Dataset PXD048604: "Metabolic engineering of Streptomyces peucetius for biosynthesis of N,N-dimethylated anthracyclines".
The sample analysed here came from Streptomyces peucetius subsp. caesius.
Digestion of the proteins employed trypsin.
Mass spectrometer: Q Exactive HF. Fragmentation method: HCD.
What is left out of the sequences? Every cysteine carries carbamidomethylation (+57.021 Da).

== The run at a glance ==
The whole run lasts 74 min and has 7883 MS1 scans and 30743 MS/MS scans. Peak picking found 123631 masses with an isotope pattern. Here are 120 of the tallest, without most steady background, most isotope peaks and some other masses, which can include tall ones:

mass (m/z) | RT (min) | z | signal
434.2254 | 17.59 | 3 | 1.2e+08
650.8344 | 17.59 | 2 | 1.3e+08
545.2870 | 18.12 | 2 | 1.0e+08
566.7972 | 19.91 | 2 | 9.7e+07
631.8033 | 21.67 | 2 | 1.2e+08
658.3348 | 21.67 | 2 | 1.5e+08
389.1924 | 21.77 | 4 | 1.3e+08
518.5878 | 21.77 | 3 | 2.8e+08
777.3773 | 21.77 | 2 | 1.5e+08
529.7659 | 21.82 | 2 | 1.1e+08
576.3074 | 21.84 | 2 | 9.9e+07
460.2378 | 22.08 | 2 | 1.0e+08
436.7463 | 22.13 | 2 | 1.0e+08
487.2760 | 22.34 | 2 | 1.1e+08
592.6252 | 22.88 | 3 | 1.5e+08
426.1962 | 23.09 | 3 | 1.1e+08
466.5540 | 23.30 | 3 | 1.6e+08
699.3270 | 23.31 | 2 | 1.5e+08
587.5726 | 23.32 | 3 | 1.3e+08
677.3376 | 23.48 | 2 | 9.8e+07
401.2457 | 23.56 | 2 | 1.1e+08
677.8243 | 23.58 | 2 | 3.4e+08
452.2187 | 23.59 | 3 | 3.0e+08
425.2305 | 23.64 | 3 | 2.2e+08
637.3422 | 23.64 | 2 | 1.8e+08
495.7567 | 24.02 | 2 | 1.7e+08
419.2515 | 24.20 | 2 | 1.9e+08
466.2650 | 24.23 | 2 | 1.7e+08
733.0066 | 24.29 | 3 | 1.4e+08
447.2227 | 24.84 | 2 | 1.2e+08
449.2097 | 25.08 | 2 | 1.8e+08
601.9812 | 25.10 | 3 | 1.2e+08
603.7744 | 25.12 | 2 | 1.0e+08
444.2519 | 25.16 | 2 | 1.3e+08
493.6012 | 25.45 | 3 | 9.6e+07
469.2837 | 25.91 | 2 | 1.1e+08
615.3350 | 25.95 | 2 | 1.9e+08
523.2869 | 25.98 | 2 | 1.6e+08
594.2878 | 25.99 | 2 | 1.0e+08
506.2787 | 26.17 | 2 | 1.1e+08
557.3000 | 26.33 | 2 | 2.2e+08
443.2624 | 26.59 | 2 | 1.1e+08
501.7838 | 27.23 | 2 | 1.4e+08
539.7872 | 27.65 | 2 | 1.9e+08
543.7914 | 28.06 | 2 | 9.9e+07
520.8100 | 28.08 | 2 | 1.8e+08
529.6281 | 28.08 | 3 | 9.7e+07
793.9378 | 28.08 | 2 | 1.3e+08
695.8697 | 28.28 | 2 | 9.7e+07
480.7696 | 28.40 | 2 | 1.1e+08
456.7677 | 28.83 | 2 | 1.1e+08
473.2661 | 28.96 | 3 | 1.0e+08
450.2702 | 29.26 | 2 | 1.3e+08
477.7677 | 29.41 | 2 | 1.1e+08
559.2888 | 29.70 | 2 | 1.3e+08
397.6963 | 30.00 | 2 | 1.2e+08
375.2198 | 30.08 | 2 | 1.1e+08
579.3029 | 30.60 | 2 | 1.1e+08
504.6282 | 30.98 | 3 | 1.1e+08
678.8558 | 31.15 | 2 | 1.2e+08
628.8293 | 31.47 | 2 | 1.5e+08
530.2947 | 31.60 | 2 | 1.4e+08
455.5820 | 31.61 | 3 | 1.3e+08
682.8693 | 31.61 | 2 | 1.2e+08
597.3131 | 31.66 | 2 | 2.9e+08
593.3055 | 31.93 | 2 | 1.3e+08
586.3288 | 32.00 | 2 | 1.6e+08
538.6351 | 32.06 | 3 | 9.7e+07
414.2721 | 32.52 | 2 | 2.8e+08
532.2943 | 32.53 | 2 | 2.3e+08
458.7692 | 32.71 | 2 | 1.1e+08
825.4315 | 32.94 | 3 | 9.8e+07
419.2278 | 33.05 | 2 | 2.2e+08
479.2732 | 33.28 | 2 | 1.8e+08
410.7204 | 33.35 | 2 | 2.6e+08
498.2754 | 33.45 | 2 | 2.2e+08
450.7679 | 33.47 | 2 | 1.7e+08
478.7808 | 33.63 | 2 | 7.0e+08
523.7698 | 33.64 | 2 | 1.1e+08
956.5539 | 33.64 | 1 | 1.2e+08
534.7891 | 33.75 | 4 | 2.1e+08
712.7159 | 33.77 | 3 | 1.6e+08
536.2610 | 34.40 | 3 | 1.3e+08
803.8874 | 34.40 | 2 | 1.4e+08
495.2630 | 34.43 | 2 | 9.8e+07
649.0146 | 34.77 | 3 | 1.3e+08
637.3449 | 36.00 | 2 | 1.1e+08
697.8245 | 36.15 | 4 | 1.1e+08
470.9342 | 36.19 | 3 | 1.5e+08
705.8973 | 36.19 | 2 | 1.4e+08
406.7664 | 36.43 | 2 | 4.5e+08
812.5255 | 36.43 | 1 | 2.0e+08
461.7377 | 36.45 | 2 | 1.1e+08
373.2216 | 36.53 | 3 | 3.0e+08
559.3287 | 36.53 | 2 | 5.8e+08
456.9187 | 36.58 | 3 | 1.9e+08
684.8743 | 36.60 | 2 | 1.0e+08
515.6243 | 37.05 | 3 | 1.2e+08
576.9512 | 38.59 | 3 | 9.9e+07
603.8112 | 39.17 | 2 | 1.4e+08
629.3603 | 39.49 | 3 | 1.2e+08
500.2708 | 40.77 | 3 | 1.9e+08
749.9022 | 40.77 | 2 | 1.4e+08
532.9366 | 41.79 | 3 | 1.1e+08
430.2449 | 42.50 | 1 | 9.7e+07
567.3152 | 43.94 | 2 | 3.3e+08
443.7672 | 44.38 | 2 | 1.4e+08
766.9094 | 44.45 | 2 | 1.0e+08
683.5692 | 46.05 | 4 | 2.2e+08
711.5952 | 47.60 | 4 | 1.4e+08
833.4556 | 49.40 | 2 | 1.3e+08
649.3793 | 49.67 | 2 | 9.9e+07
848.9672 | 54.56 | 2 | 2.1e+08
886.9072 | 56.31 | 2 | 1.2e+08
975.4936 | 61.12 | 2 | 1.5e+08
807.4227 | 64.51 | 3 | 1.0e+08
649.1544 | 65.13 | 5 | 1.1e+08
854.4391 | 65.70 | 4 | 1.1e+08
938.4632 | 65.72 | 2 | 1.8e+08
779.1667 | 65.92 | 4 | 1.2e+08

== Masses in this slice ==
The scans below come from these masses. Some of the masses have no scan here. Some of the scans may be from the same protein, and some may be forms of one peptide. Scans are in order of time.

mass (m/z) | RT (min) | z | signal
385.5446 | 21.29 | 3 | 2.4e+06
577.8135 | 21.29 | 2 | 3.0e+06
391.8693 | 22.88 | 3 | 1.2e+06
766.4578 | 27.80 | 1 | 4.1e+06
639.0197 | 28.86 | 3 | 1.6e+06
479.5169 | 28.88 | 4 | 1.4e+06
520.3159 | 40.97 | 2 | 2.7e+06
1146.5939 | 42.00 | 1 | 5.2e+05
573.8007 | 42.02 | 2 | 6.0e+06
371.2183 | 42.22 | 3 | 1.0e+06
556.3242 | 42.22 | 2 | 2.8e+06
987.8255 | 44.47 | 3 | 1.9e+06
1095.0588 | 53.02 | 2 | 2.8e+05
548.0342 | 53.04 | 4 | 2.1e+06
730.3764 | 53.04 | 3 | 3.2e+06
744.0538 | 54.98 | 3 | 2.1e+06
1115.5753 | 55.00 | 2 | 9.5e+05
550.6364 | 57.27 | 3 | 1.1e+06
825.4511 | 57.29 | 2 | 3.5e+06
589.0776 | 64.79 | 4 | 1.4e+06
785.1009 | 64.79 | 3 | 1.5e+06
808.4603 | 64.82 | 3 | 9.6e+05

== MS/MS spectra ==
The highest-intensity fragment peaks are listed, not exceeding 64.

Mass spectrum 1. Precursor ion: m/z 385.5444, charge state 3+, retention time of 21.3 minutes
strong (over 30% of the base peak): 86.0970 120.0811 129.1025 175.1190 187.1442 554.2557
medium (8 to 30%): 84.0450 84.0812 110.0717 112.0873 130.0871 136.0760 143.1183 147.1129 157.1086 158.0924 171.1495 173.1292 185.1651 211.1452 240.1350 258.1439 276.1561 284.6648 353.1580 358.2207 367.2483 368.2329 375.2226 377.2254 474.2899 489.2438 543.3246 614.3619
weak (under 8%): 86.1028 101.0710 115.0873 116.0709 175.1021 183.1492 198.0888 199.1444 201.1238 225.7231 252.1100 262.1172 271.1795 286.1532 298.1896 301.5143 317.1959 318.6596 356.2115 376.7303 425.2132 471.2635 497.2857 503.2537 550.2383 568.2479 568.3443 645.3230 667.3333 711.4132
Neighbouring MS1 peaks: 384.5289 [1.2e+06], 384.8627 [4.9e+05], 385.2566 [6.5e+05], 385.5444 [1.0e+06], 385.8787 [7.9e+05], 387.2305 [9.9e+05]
Call: GGHTSQLVVEK (confident, 99%)
Protein: Tricorn protease homolog (OGH68_11550, A0ABY6I7V6)
Labelled peaks:
E-H2O immonium	84.0450
K-NH3 immonium	84.0812
L/I immonium	86.0970
Q immonium	101.0710
H immonium	110.0717
y1-H2O	129.1025
y1-NH3	130.0871
y1	147.1129
b3	252.1100
y2-H2O	258.1439
y2	276.1561
b4	353.1580
y6^2+	358.2207
y3	375.2226
y4	474.2899
b6-H2O	550.2383
b6	568.2479

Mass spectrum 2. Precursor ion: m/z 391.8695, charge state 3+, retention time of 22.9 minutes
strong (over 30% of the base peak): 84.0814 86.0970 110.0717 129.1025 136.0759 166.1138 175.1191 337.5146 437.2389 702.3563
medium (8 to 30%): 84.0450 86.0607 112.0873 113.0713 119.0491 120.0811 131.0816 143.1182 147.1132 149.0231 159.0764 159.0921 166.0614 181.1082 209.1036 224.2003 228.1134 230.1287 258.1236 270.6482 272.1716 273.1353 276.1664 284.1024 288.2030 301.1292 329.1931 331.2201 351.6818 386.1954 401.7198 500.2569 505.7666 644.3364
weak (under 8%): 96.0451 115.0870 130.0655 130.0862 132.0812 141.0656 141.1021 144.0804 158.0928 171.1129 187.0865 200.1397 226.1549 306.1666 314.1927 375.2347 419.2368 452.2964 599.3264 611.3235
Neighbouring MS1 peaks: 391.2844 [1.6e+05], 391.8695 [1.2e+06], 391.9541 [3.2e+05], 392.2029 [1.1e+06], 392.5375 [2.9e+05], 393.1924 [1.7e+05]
Call: YHAWVADRR (confident, 99%)
Protein: Tricorn protease homolog (OGH68_11550, A0ABY6I7V6)
Labelled peaks:
H immonium	110.0717
R-NH3 immonium	112.0873
Y immonium	136.0759
y1-NH3	158.0928
W immonium	159.0921
y2^2+	166.1138
y1	175.1191
a2	273.1353
b2	301.1292
y2-NH3	314.1927
y2	331.2201
y8^3+	337.5146
prec-NH3^3+	386.1954
y6^2+	401.7198
y7^2+	437.2389
y4-NH3	500.2569
y8^2+	505.7666
y5-NH3	599.3264

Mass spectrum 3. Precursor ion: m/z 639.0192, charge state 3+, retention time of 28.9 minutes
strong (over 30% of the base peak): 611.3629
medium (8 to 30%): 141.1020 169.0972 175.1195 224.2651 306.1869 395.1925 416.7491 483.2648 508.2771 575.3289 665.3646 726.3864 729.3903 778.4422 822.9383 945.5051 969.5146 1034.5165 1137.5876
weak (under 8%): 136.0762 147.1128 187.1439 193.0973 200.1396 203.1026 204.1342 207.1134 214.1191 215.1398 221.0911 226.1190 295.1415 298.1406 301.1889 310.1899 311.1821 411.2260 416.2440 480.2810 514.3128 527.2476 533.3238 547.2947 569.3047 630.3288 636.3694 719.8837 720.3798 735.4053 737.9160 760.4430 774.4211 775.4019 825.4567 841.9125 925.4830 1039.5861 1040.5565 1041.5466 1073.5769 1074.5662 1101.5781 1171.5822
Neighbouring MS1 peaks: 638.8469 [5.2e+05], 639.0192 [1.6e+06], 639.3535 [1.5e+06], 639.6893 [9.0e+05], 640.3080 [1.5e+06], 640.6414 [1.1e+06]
Call: AAKPPAELPAGSVDPGRPGK (confident, 99%)
Labelled peaks:
int. PA-CO	141.1020
y1	147.1128
int. PA	169.0972
int. AK	200.1396
y2	204.1342
int. PAG	226.1190
int. PAE	298.1406
y3	301.1889
y6^2+	306.1869
int. PGR	311.1821
int. PPAE	395.1925
int. PAEL	411.2260
int. PPAEL	508.2771
y5	514.3128
int. PAGSVD	527.2476
y12^2+	569.3047
y6	611.3629
b7	665.3646
y7	726.3864
b8-H2O	760.4430
y16^2+	774.4211
b8	778.4422
y17^2+	822.9383
y8	825.4567
y10	969.5146
y11	1040.5565
b12-NH3	1073.5769
y12	1137.5876

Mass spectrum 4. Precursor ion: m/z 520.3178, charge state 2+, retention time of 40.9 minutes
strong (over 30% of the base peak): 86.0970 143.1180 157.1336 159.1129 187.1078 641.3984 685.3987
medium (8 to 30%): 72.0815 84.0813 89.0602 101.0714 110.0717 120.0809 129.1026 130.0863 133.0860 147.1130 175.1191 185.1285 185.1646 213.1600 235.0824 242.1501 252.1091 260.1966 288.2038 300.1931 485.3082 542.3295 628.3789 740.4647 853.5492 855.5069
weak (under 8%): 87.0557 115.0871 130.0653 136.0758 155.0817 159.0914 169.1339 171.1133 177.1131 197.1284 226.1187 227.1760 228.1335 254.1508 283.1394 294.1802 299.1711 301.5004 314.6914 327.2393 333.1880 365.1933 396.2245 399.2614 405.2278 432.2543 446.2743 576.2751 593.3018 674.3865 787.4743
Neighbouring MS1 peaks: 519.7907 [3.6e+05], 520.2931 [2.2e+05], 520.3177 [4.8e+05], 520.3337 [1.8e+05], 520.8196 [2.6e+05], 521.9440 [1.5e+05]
Call: ALGIGPVVGTR (confident, 99%)
Protein: Tricorn protease homolog (OGH68_11550, A0ABY6I7V6)
Labelled peaks:
V immonium	72.0815
L/I immonium	86.0970
a2	157.1336
y1	175.1191
b2	185.1285
int. GIG	228.1335
b3	242.1501
int. GPV	254.1508
y6^2+	314.6914
y3	333.1880
y4	432.2543
y6	628.3789
y7	685.3987
y9	855.5069
Likely also present: SVIVVGPQLK/2 at m/z 520.33, with y1 147.1130, b2 187.1078, y2 260.1966, b3 300.1931, b4 399.2614, y4 485.3082, y5 542.3295, y6 641.3984, y7 740.4647, y8 853.5492

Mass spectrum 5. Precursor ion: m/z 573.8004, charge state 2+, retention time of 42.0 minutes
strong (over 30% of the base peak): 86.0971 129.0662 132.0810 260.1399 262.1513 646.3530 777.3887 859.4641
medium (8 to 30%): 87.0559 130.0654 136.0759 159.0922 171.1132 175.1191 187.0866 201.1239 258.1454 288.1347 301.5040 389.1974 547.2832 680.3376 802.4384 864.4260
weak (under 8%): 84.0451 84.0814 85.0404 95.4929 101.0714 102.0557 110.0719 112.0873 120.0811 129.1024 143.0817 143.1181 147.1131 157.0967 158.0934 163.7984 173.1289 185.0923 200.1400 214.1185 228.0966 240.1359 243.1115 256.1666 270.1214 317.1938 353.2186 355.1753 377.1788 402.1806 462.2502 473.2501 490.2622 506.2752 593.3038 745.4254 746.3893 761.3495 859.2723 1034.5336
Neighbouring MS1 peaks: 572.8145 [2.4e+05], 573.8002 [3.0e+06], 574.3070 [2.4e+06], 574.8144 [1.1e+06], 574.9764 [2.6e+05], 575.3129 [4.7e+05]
Call: TWGGVVGIDSR (confident, 99%)
Protein: Tricorn protease homolog (OGH68_11550, A0ABY6I7V6)
Labelled peaks:
L/I immonium	86.0971
R-NH3 immonium	112.0873
int. GV-CO	129.1024
int. GV	157.0967
y1-NH3	158.0934
W immonium	159.0922
y1	175.1191
int. GGV	214.1185
int. GVV	256.1666
a2	260.1399
y2	262.1513
b2-H2O	270.1214
b2	288.1347
y3	377.1788
b4	402.1806
y4	490.2622
y5	547.2832
y6	646.3530
y7	745.4254
y8	802.4384
y9	859.4641
Likely also present: LGLSPSFEAAR/2 at m/z 574.31, with b2 171.1132, y3 317.1938, y5 593.3038, y6 680.3376, y7 777.3887, y8 864.4260, y10 1034.5336

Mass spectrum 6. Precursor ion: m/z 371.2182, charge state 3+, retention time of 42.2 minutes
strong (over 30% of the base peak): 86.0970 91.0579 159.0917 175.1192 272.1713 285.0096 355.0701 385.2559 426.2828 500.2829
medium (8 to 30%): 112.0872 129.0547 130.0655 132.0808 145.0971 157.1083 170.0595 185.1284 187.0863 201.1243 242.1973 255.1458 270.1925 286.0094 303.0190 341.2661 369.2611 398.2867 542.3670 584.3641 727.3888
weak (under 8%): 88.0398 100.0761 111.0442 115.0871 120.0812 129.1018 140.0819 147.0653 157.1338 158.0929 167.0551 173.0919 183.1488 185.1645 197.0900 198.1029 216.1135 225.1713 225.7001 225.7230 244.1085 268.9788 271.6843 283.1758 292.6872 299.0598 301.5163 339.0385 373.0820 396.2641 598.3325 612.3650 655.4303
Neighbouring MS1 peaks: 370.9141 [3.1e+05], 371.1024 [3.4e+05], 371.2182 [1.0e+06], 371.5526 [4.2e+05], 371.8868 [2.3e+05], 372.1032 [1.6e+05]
Call: RIVGWDLPR (confident, 99%)
Protein: Tricorn protease homolog (OGH68_11550, A0ABY6I7V6)
Labelled peaks:
L/I immonium	86.0970
D immonium	88.0398
R-NH3 immonium	112.0872
y1-H2O	157.1083
y1-NH3	158.0929
W immonium	159.0917
y1	175.1192
int. GW-CO	216.1135
a2	242.1973
int. GW	244.1085
y2-NH3	255.1458
b2	270.1925
y2	272.1713
a3	341.2661
b3	369.2611
y3	385.2559
a4	398.2867
b4	426.2828
y4	500.2829
a5	584.3641
b5	612.3650
b6	727.3888

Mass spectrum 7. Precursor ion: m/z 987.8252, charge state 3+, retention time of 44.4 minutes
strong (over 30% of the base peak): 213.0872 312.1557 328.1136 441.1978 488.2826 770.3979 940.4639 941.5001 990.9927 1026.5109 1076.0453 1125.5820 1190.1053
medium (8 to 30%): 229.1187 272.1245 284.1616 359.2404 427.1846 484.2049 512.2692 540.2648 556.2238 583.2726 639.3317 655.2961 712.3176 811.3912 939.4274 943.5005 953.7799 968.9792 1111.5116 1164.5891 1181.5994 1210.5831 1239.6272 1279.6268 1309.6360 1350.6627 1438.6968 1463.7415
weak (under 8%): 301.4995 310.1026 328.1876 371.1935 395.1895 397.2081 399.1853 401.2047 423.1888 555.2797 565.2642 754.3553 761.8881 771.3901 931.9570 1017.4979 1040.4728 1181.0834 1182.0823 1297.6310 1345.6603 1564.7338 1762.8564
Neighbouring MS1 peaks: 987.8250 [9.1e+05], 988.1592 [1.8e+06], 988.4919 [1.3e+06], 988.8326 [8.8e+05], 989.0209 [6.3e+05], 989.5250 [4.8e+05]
Call: GVDPDVEVVATPQDQAAGRDPQLDEAIR (probable, 90%)
Protein: Tricorn protease homolog (OGH68_11550, A0ABY6I7V6)
Labelled peaks:
int. DP	213.0872
int. VE	229.1187
b3	272.1245
int. VDP	312.1557
int. DPD	328.1136
int. VEV	328.1876
y3	359.2404
int. VDPD	427.1846
int. PDVE	441.1978
b5	484.2049
y4	488.2826
int. PDVEV	540.2648
a6	555.2797
b6-H2O	565.2642
b6	583.2726
int. PDVEVV	639.3317
b7	712.3176
y14-NH3^2+	761.8881
y14^2+	770.3979
b8	811.3912
y17-NH3^2+	931.9570
y17^2+	940.4639
y8	941.5001
y18^2+	990.9927
y19-H2O^2+	1017.4979
y19^2+	1026.5109
y20^2+	1076.0453
y21^2+	1125.5820
y22-H2O^2+	1181.0834
y22-NH3^2+	1181.5994
y22^2+	1190.1053
y23^2+	1239.6272
y25^2+	1345.6603

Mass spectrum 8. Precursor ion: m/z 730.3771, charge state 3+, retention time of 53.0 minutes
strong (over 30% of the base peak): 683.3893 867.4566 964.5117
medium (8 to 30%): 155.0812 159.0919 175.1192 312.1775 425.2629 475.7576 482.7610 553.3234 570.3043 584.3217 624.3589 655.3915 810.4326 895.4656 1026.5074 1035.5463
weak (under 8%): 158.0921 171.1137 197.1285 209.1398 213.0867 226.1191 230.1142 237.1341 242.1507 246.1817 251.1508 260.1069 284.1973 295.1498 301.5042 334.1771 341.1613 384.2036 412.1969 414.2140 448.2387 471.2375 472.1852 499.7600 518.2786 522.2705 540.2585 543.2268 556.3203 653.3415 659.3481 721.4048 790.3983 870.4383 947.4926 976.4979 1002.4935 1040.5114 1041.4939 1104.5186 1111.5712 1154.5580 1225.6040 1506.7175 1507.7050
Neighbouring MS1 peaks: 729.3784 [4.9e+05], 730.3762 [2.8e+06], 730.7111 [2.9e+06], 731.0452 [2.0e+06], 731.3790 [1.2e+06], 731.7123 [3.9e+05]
Call: LGYLHVPDMQAPGWAQIHR (confident, 99%)
Protein: Tricorn protease homolog (OGH68_11550, A0ABY6I7V6)
Labelled peaks:
int. PG	155.0812
y1-NH3	158.0921
W immonium	159.0919
b2	171.1137
y1	175.1192
int. VP	197.1285
int. HV-CO	209.1398
int. PD	213.0867
int. APG	226.1191
int. HV	237.1341
int. QI	242.1507
int. LH	251.1508
int. MQ	260.1069
y2-NH3	295.1498
y2	312.1775
b3	334.1771
int. PGW	341.1613
int. APGW	412.1969
int. YLH	414.2140
y3	425.2629
b8^2+	448.2387
int. GYLH	471.2375
int. PDMQ	472.1852
y8^2+	482.7610
y9^2+	518.2786
int. PGWAQ	540.2585
int. PDMQA	543.2268
y4	553.3234
b5	584.3217
y5	624.3589
int. PGWAQI	653.3415
a6	655.3915
b6	683.3893
y6	810.4326
y7	867.4566
b8	895.4656
y8-NH3	947.4926
y8	964.5117
b9	1026.5074
y9	1035.5463
b10	1154.5580
b11	1225.6040
y13	1506.7175

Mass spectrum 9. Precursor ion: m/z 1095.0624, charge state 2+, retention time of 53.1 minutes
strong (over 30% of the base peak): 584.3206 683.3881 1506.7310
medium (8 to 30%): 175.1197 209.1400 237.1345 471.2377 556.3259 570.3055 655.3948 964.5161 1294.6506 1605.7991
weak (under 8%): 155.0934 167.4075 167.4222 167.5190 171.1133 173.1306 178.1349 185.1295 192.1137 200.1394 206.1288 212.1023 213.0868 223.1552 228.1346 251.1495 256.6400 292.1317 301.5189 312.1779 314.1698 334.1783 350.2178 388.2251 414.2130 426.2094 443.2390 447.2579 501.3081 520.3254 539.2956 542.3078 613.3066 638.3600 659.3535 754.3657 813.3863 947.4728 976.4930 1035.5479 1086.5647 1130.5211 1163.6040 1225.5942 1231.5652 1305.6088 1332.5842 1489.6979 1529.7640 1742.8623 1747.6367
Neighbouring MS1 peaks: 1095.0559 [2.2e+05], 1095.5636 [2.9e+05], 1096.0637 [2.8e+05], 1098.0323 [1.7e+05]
The same neutral mass as scan 8, at another charge and at about the same time. The peaks in common include that scan's b5, b6, b11, y1, y2, y8, y9 and y13.
Call: LGYLHVPDMQAPGWAQIHR (confident, 99%)
Protein: Tricorn protease homolog (OGH68_11550, A0ABY6I7V6)
Labelled peaks:
b2	171.1133
y1	175.1197
int. HV-CO	209.1400
int. PD	213.0868
int. LH-CO	223.1552
int. HV	237.1345
int. LH	251.1495
y2	312.1779
b3	334.1783
int. LHV	350.2178
int. YLH	414.2130
b4	447.2579
int. GYLH	471.2377
a5	556.3259
b5	584.3206
b11^2+	613.3066
a6	655.3948
b6	683.3881
y8	964.5161
y9	1035.5479
y10	1163.6040
b11	1225.5942
y11	1294.6506
y13-NH3	1489.6979
y13	1506.7310
y14	1605.7991
y15	1742.8623

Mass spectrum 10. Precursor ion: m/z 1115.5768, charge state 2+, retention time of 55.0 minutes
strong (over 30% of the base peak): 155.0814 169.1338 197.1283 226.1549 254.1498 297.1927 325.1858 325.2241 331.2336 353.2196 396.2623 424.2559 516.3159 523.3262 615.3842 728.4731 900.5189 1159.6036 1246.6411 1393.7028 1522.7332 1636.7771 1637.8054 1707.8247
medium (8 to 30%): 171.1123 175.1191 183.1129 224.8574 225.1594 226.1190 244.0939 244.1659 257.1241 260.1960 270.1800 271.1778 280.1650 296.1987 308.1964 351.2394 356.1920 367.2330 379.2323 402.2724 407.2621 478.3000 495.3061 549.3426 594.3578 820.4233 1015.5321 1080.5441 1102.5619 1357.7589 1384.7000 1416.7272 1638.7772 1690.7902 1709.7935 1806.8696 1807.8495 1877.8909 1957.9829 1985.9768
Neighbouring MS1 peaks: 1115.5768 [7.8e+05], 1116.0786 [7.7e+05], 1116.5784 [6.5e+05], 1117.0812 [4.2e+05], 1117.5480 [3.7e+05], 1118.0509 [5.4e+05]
Call: GPVVAVANEFSGSDGDIVNAAIK (confident, 99%)
Protein: Tricorn protease homolog (OGH68_11550, A0ABY6I7V6)
Labelled peaks:
b2	155.0814
int. PV-CO	169.1338
int. VA	171.1123
int. PV	197.1283
a3	226.1549
int. NE	244.0939
b3	254.1498
int. NAA	257.1241
y2	260.1960
int. VVA	270.1800
int. PVV	296.1987
a4	325.2241
y3	331.2336
b4	353.2196
int. AVAN	356.1920
int. PVVA	367.2330
a5	396.2623
y4	402.2724
b5	424.2559
y5	516.3159
b6	523.3262
b7	594.3578
y6	615.3842
y7	728.4731
b9-NH3	820.4233
y9	900.5189
y10	1015.5321
y11	1102.5619
y12	1159.6036
y13	1246.6411
y14	1393.7028
y15	1522.7332
y16	1636.7771
y17-NH3	1690.7902
y17	1707.8247
y18	1806.8696
y19	1877.8909

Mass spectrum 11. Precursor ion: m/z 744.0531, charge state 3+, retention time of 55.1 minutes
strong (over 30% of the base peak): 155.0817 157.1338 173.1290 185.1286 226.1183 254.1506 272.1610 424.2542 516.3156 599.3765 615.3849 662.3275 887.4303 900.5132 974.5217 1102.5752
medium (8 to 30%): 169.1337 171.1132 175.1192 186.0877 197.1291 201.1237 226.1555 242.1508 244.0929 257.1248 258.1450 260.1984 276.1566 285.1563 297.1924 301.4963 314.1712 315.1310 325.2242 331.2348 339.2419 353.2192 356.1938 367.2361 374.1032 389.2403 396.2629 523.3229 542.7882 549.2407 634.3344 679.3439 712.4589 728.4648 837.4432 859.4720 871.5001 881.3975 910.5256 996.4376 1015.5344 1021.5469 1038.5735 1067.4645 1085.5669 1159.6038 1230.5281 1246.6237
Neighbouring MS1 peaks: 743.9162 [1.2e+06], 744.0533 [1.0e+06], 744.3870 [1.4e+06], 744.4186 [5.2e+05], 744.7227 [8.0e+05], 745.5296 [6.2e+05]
The same neutral mass as scan 10, in a different charge state and at about the same time. The peaks in common include that scan's y5, y6, y7, y9, y10, y11, y12 and y13.
Call: GPVVAVANEFSGSDGDIVNAAIK (confident, 99%)
Protein: Tricorn protease homolog (OGH68_11550, A0ABY6I7V6)
Labelled peaks:
b2	155.0817
a3	226.1555
int. AVA	242.1508
b3	254.1506
int. NAA	257.1248
y2	260.1984
int. VAN	285.1563
int. ANE	315.1310
a4	325.2242
y3	331.2348
b4	353.2192
int. AVAN	356.1938
int. PVVA	367.2361
a5	396.2629
b5	424.2542
y5	516.3156
b6	523.3229
y11-H2O^2+	542.7882
y6	615.3849
y7	728.4648
b9	837.4432
y9	900.5132
y10	1015.5344
y11-NH3	1085.5669
y11	1102.5752
y12	1159.6038
y13	1246.6237

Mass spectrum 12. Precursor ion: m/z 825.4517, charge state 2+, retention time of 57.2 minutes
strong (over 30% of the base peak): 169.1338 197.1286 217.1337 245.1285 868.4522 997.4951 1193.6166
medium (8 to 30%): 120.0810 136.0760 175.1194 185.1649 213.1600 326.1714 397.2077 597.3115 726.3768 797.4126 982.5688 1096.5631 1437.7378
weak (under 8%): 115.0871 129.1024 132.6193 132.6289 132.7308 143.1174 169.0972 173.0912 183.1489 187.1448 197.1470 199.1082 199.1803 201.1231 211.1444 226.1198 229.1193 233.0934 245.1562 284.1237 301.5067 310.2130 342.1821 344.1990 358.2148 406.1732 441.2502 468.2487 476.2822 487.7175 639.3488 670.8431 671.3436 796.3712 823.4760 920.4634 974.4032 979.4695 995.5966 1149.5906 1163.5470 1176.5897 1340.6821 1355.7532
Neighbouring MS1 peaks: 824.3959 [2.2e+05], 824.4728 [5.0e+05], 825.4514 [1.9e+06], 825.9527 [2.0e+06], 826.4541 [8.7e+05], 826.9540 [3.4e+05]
Call: IVPFPVEAASYSTLR (confident, 99%)
Protein: Tricorn protease homolog (OGH68_11550, A0ABY6I7V6)
Labelled peaks:
F immonium	120.0810
Y immonium	136.0760
int. VP-CO	169.1338
y1	175.1194
a2	185.1649
int. VP	197.1286
int. VE-CO	201.1231
b2	213.1600
int. PF-CO	217.1337
int. VE	229.1193
int. PF	245.1285
b3	310.2130
int. PVE	326.1714
int. PFP	342.1821
int. VPF	344.1990
int. PVEA	397.2077
int. VPFP	441.2502
int. PVEAA	468.2487
y4	476.2822
y11^2+	597.3115
y5	639.3488
y12^2+	670.8431
y12^2+ isotope	671.3436
y6	726.3768
y7	797.4126
y8	868.4522
y9	997.4951
y10	1096.5631
y11-NH3	1176.5897
y11	1193.6166
y12	1340.6821
y13	1437.7378

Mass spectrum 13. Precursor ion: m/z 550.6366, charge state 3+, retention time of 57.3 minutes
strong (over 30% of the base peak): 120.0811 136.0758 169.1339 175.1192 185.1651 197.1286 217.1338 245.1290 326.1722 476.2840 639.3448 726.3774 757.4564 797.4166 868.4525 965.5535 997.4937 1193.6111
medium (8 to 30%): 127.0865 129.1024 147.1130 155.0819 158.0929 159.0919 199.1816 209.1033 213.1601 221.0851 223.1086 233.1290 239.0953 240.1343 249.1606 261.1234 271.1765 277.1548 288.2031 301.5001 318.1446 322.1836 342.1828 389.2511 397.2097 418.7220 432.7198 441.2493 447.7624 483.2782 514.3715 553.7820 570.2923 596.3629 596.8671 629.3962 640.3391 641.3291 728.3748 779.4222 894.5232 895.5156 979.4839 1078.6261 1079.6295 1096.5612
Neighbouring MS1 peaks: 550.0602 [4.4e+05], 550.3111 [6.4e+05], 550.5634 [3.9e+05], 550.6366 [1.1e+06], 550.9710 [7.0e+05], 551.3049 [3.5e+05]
Same neutral mass as scan 12, at another charge and at about the same time. Recurring here: scan 12's y4, y5, y6, y7, y8, y9, y10 and y11.
Call: IVPFPVEAASYSTLR (confident, 99%)
Protein: Tricorn protease homolog (OGH68_11550, A0ABY6I7V6)
Labelled peaks:
F immonium	120.0811
Y immonium	136.0758
y1-NH3	158.0929
int. VP-CO	169.1339
y1	175.1192
a2	185.1651
int. VP	197.1286
b2	213.1601
int. PF-CO	217.1338
int. PF	245.1290
y2-NH3	271.1765
y2	288.2031
int. PVE	326.1722
int. PFP	342.1828
y3	389.2511
int. PVEA	397.2097
int. VPFP	441.2493
y4	476.2840
int. PFPVE	570.2923
y5	639.3448
int. PFPVEA	641.3291
y6	726.3774
y7	797.4166
y8	868.4525
y9-H2O	979.4839
y9	997.4937
y10	1096.5612
y11	1193.6111
Likely also present: QKVDFAGPYLLAHQDLLIR/4 at m/z 550.06, with y4 514.3715, y5 629.3962, y6 757.4564, y8 965.5535

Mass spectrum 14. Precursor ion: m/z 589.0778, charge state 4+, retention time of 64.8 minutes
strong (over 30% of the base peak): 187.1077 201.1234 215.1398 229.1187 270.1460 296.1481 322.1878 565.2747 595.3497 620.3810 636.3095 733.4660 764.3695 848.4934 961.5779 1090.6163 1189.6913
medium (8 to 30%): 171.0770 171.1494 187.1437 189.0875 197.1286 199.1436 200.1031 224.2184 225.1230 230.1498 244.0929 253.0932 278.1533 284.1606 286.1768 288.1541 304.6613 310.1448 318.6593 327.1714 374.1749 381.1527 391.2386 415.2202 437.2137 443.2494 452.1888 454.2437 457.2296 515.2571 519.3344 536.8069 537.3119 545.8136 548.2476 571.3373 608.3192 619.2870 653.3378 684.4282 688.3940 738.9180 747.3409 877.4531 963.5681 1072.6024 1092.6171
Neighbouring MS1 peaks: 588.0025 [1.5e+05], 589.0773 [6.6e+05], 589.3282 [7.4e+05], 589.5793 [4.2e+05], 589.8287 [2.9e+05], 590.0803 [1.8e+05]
Call: ALHDQAQLTSVVEIDITKLMK (confident, 99%)
Labelled peaks:
int. TS-H2O	171.0770
int. VV-CO	171.1494
int. SV	187.1077
int. LT-CO	187.1437
int. TS	189.0875
int. LT-H2O	197.1286
int. VV	199.1436
int. QA	200.1031
int. VE-CO	201.1234
int. LT	215.1398
int. VE	229.1187
int. TK	230.1498
int. DQ	244.0929
int. HD	253.0932
int. TSV-H2O	270.1460
y2	278.1533
int. SVV	286.1768
int. TSV	288.1541
b6-NH3^2+	310.1448
b6^2+	318.6593
b3	322.1878
b7-NH3^2+	374.1749
int. HDQ	381.1527
y3	391.2386
int. SVVE	415.2202
b4	437.2137
int. IDIT	443.2494
int. HDQA	452.1888
int. VEID	457.2296
y4	519.3344
y9-H2O^2+	536.8069
y9-H2O^2+ isotope	537.3119
y9^2+	545.8136
b5-NH3	548.2476
b5	565.2747
y10^2+	595.3497
a6	608.3192
b6-NH3	619.2870
y5	620.3810
b6	636.3095
y12^2+	688.3940
y6	733.4660
y13^2+	738.9180
b7-NH3	747.3409
b7	764.3695
y7	848.4934
b8	877.4531
y8	961.5779
y9-H2O	1072.6024
y9	1090.6163
y10	1189.6913

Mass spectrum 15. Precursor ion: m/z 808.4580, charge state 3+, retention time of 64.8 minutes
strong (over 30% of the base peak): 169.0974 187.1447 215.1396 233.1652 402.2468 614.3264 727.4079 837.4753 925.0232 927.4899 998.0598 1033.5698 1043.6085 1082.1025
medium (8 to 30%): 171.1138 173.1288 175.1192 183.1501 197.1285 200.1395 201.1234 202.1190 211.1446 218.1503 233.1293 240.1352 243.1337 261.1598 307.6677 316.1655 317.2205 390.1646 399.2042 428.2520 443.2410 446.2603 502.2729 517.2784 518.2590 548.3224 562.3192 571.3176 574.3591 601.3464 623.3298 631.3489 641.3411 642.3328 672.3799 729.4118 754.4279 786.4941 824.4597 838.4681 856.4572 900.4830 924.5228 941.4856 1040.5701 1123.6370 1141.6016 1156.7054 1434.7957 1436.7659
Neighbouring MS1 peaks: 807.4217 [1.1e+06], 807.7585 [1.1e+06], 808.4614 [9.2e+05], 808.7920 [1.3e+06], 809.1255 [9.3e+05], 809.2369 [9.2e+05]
Call: no peptide assigned

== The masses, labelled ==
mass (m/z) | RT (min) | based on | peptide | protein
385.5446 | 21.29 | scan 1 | GGHTSQLVVEK | Tricorn protease homolog (A0ABY6I7V6)
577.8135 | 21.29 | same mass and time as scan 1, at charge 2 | GGHTSQLVVEK | Tricorn protease homolog (A0ABY6I7V6)
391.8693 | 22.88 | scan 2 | YHAWVADRR | Tricorn protease homolog (A0ABY6I7V6)
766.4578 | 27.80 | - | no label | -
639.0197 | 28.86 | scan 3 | AAKPPAELPAGSVDPGRPGK | -
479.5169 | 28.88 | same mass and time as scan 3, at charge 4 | AAKPPAELPAGSVDPGRPGK | -
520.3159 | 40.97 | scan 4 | ALGIGPVVGTR | Tricorn protease homolog (A0ABY6I7V6)
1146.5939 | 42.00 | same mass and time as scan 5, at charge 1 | TWGGVVGIDSR | Tricorn protease homolog (A0ABY6I7V6)
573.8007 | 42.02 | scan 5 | TWGGVVGIDSR | Tricorn protease homolog (A0ABY6I7V6)
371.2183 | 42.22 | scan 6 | RIVGWDLPR | Tricorn protease homolog (A0ABY6I7V6)
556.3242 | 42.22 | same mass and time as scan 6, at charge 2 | RIVGWDLPR | Tricorn protease homolog (A0ABY6I7V6)
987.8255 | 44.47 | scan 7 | GVDPDVEVVATPQDQAAGRDPQLDEAIR | Tricorn protease homolog (A0ABY6I7V6)
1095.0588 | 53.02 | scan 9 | LGYLHVPDMQAPGWAQIHR | Tricorn protease homolog (A0ABY6I7V6)
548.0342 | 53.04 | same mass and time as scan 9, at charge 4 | LGYLHVPDMQAPGWAQIHR | Tricorn protease homolog (A0ABY6I7V6)
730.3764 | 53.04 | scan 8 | LGYLHVPDMQAPGWAQIHR | Tricorn protease homolog (A0ABY6I7V6)
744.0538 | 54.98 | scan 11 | GPVVAVANEFSGSDGDIVNAAIK | Tricorn protease homolog (A0ABY6I7V6)
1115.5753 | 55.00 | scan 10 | GPVVAVANEFSGSDGDIVNAAIK | Tricorn protease homolog (A0ABY6I7V6)
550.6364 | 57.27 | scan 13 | IVPFPVEAASYSTLR | Tricorn protease homolog (A0ABY6I7V6)
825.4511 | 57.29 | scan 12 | IVPFPVEAASYSTLR | Tricorn protease homolog (A0ABY6I7V6)
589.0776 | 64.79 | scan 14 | ALHDQAQLTSVVEIDITKLMK | -
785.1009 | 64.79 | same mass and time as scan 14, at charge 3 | ALHDQAQLTSVVEIDITKLMK | -
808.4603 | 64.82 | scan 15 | no label | -

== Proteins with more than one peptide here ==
- Scans 1, 2, 4, 5, 6, 7, 8, 9, 10, 11, 12 and 13: 9 peptides of Tricorn protease homolog (OGH68_11550, A0ABY6I7V6). These scans cover residues 556-570, 856-864, 875-893, 913-923, 927-935, 949-993 and 1022-1049 of its 1067 residues.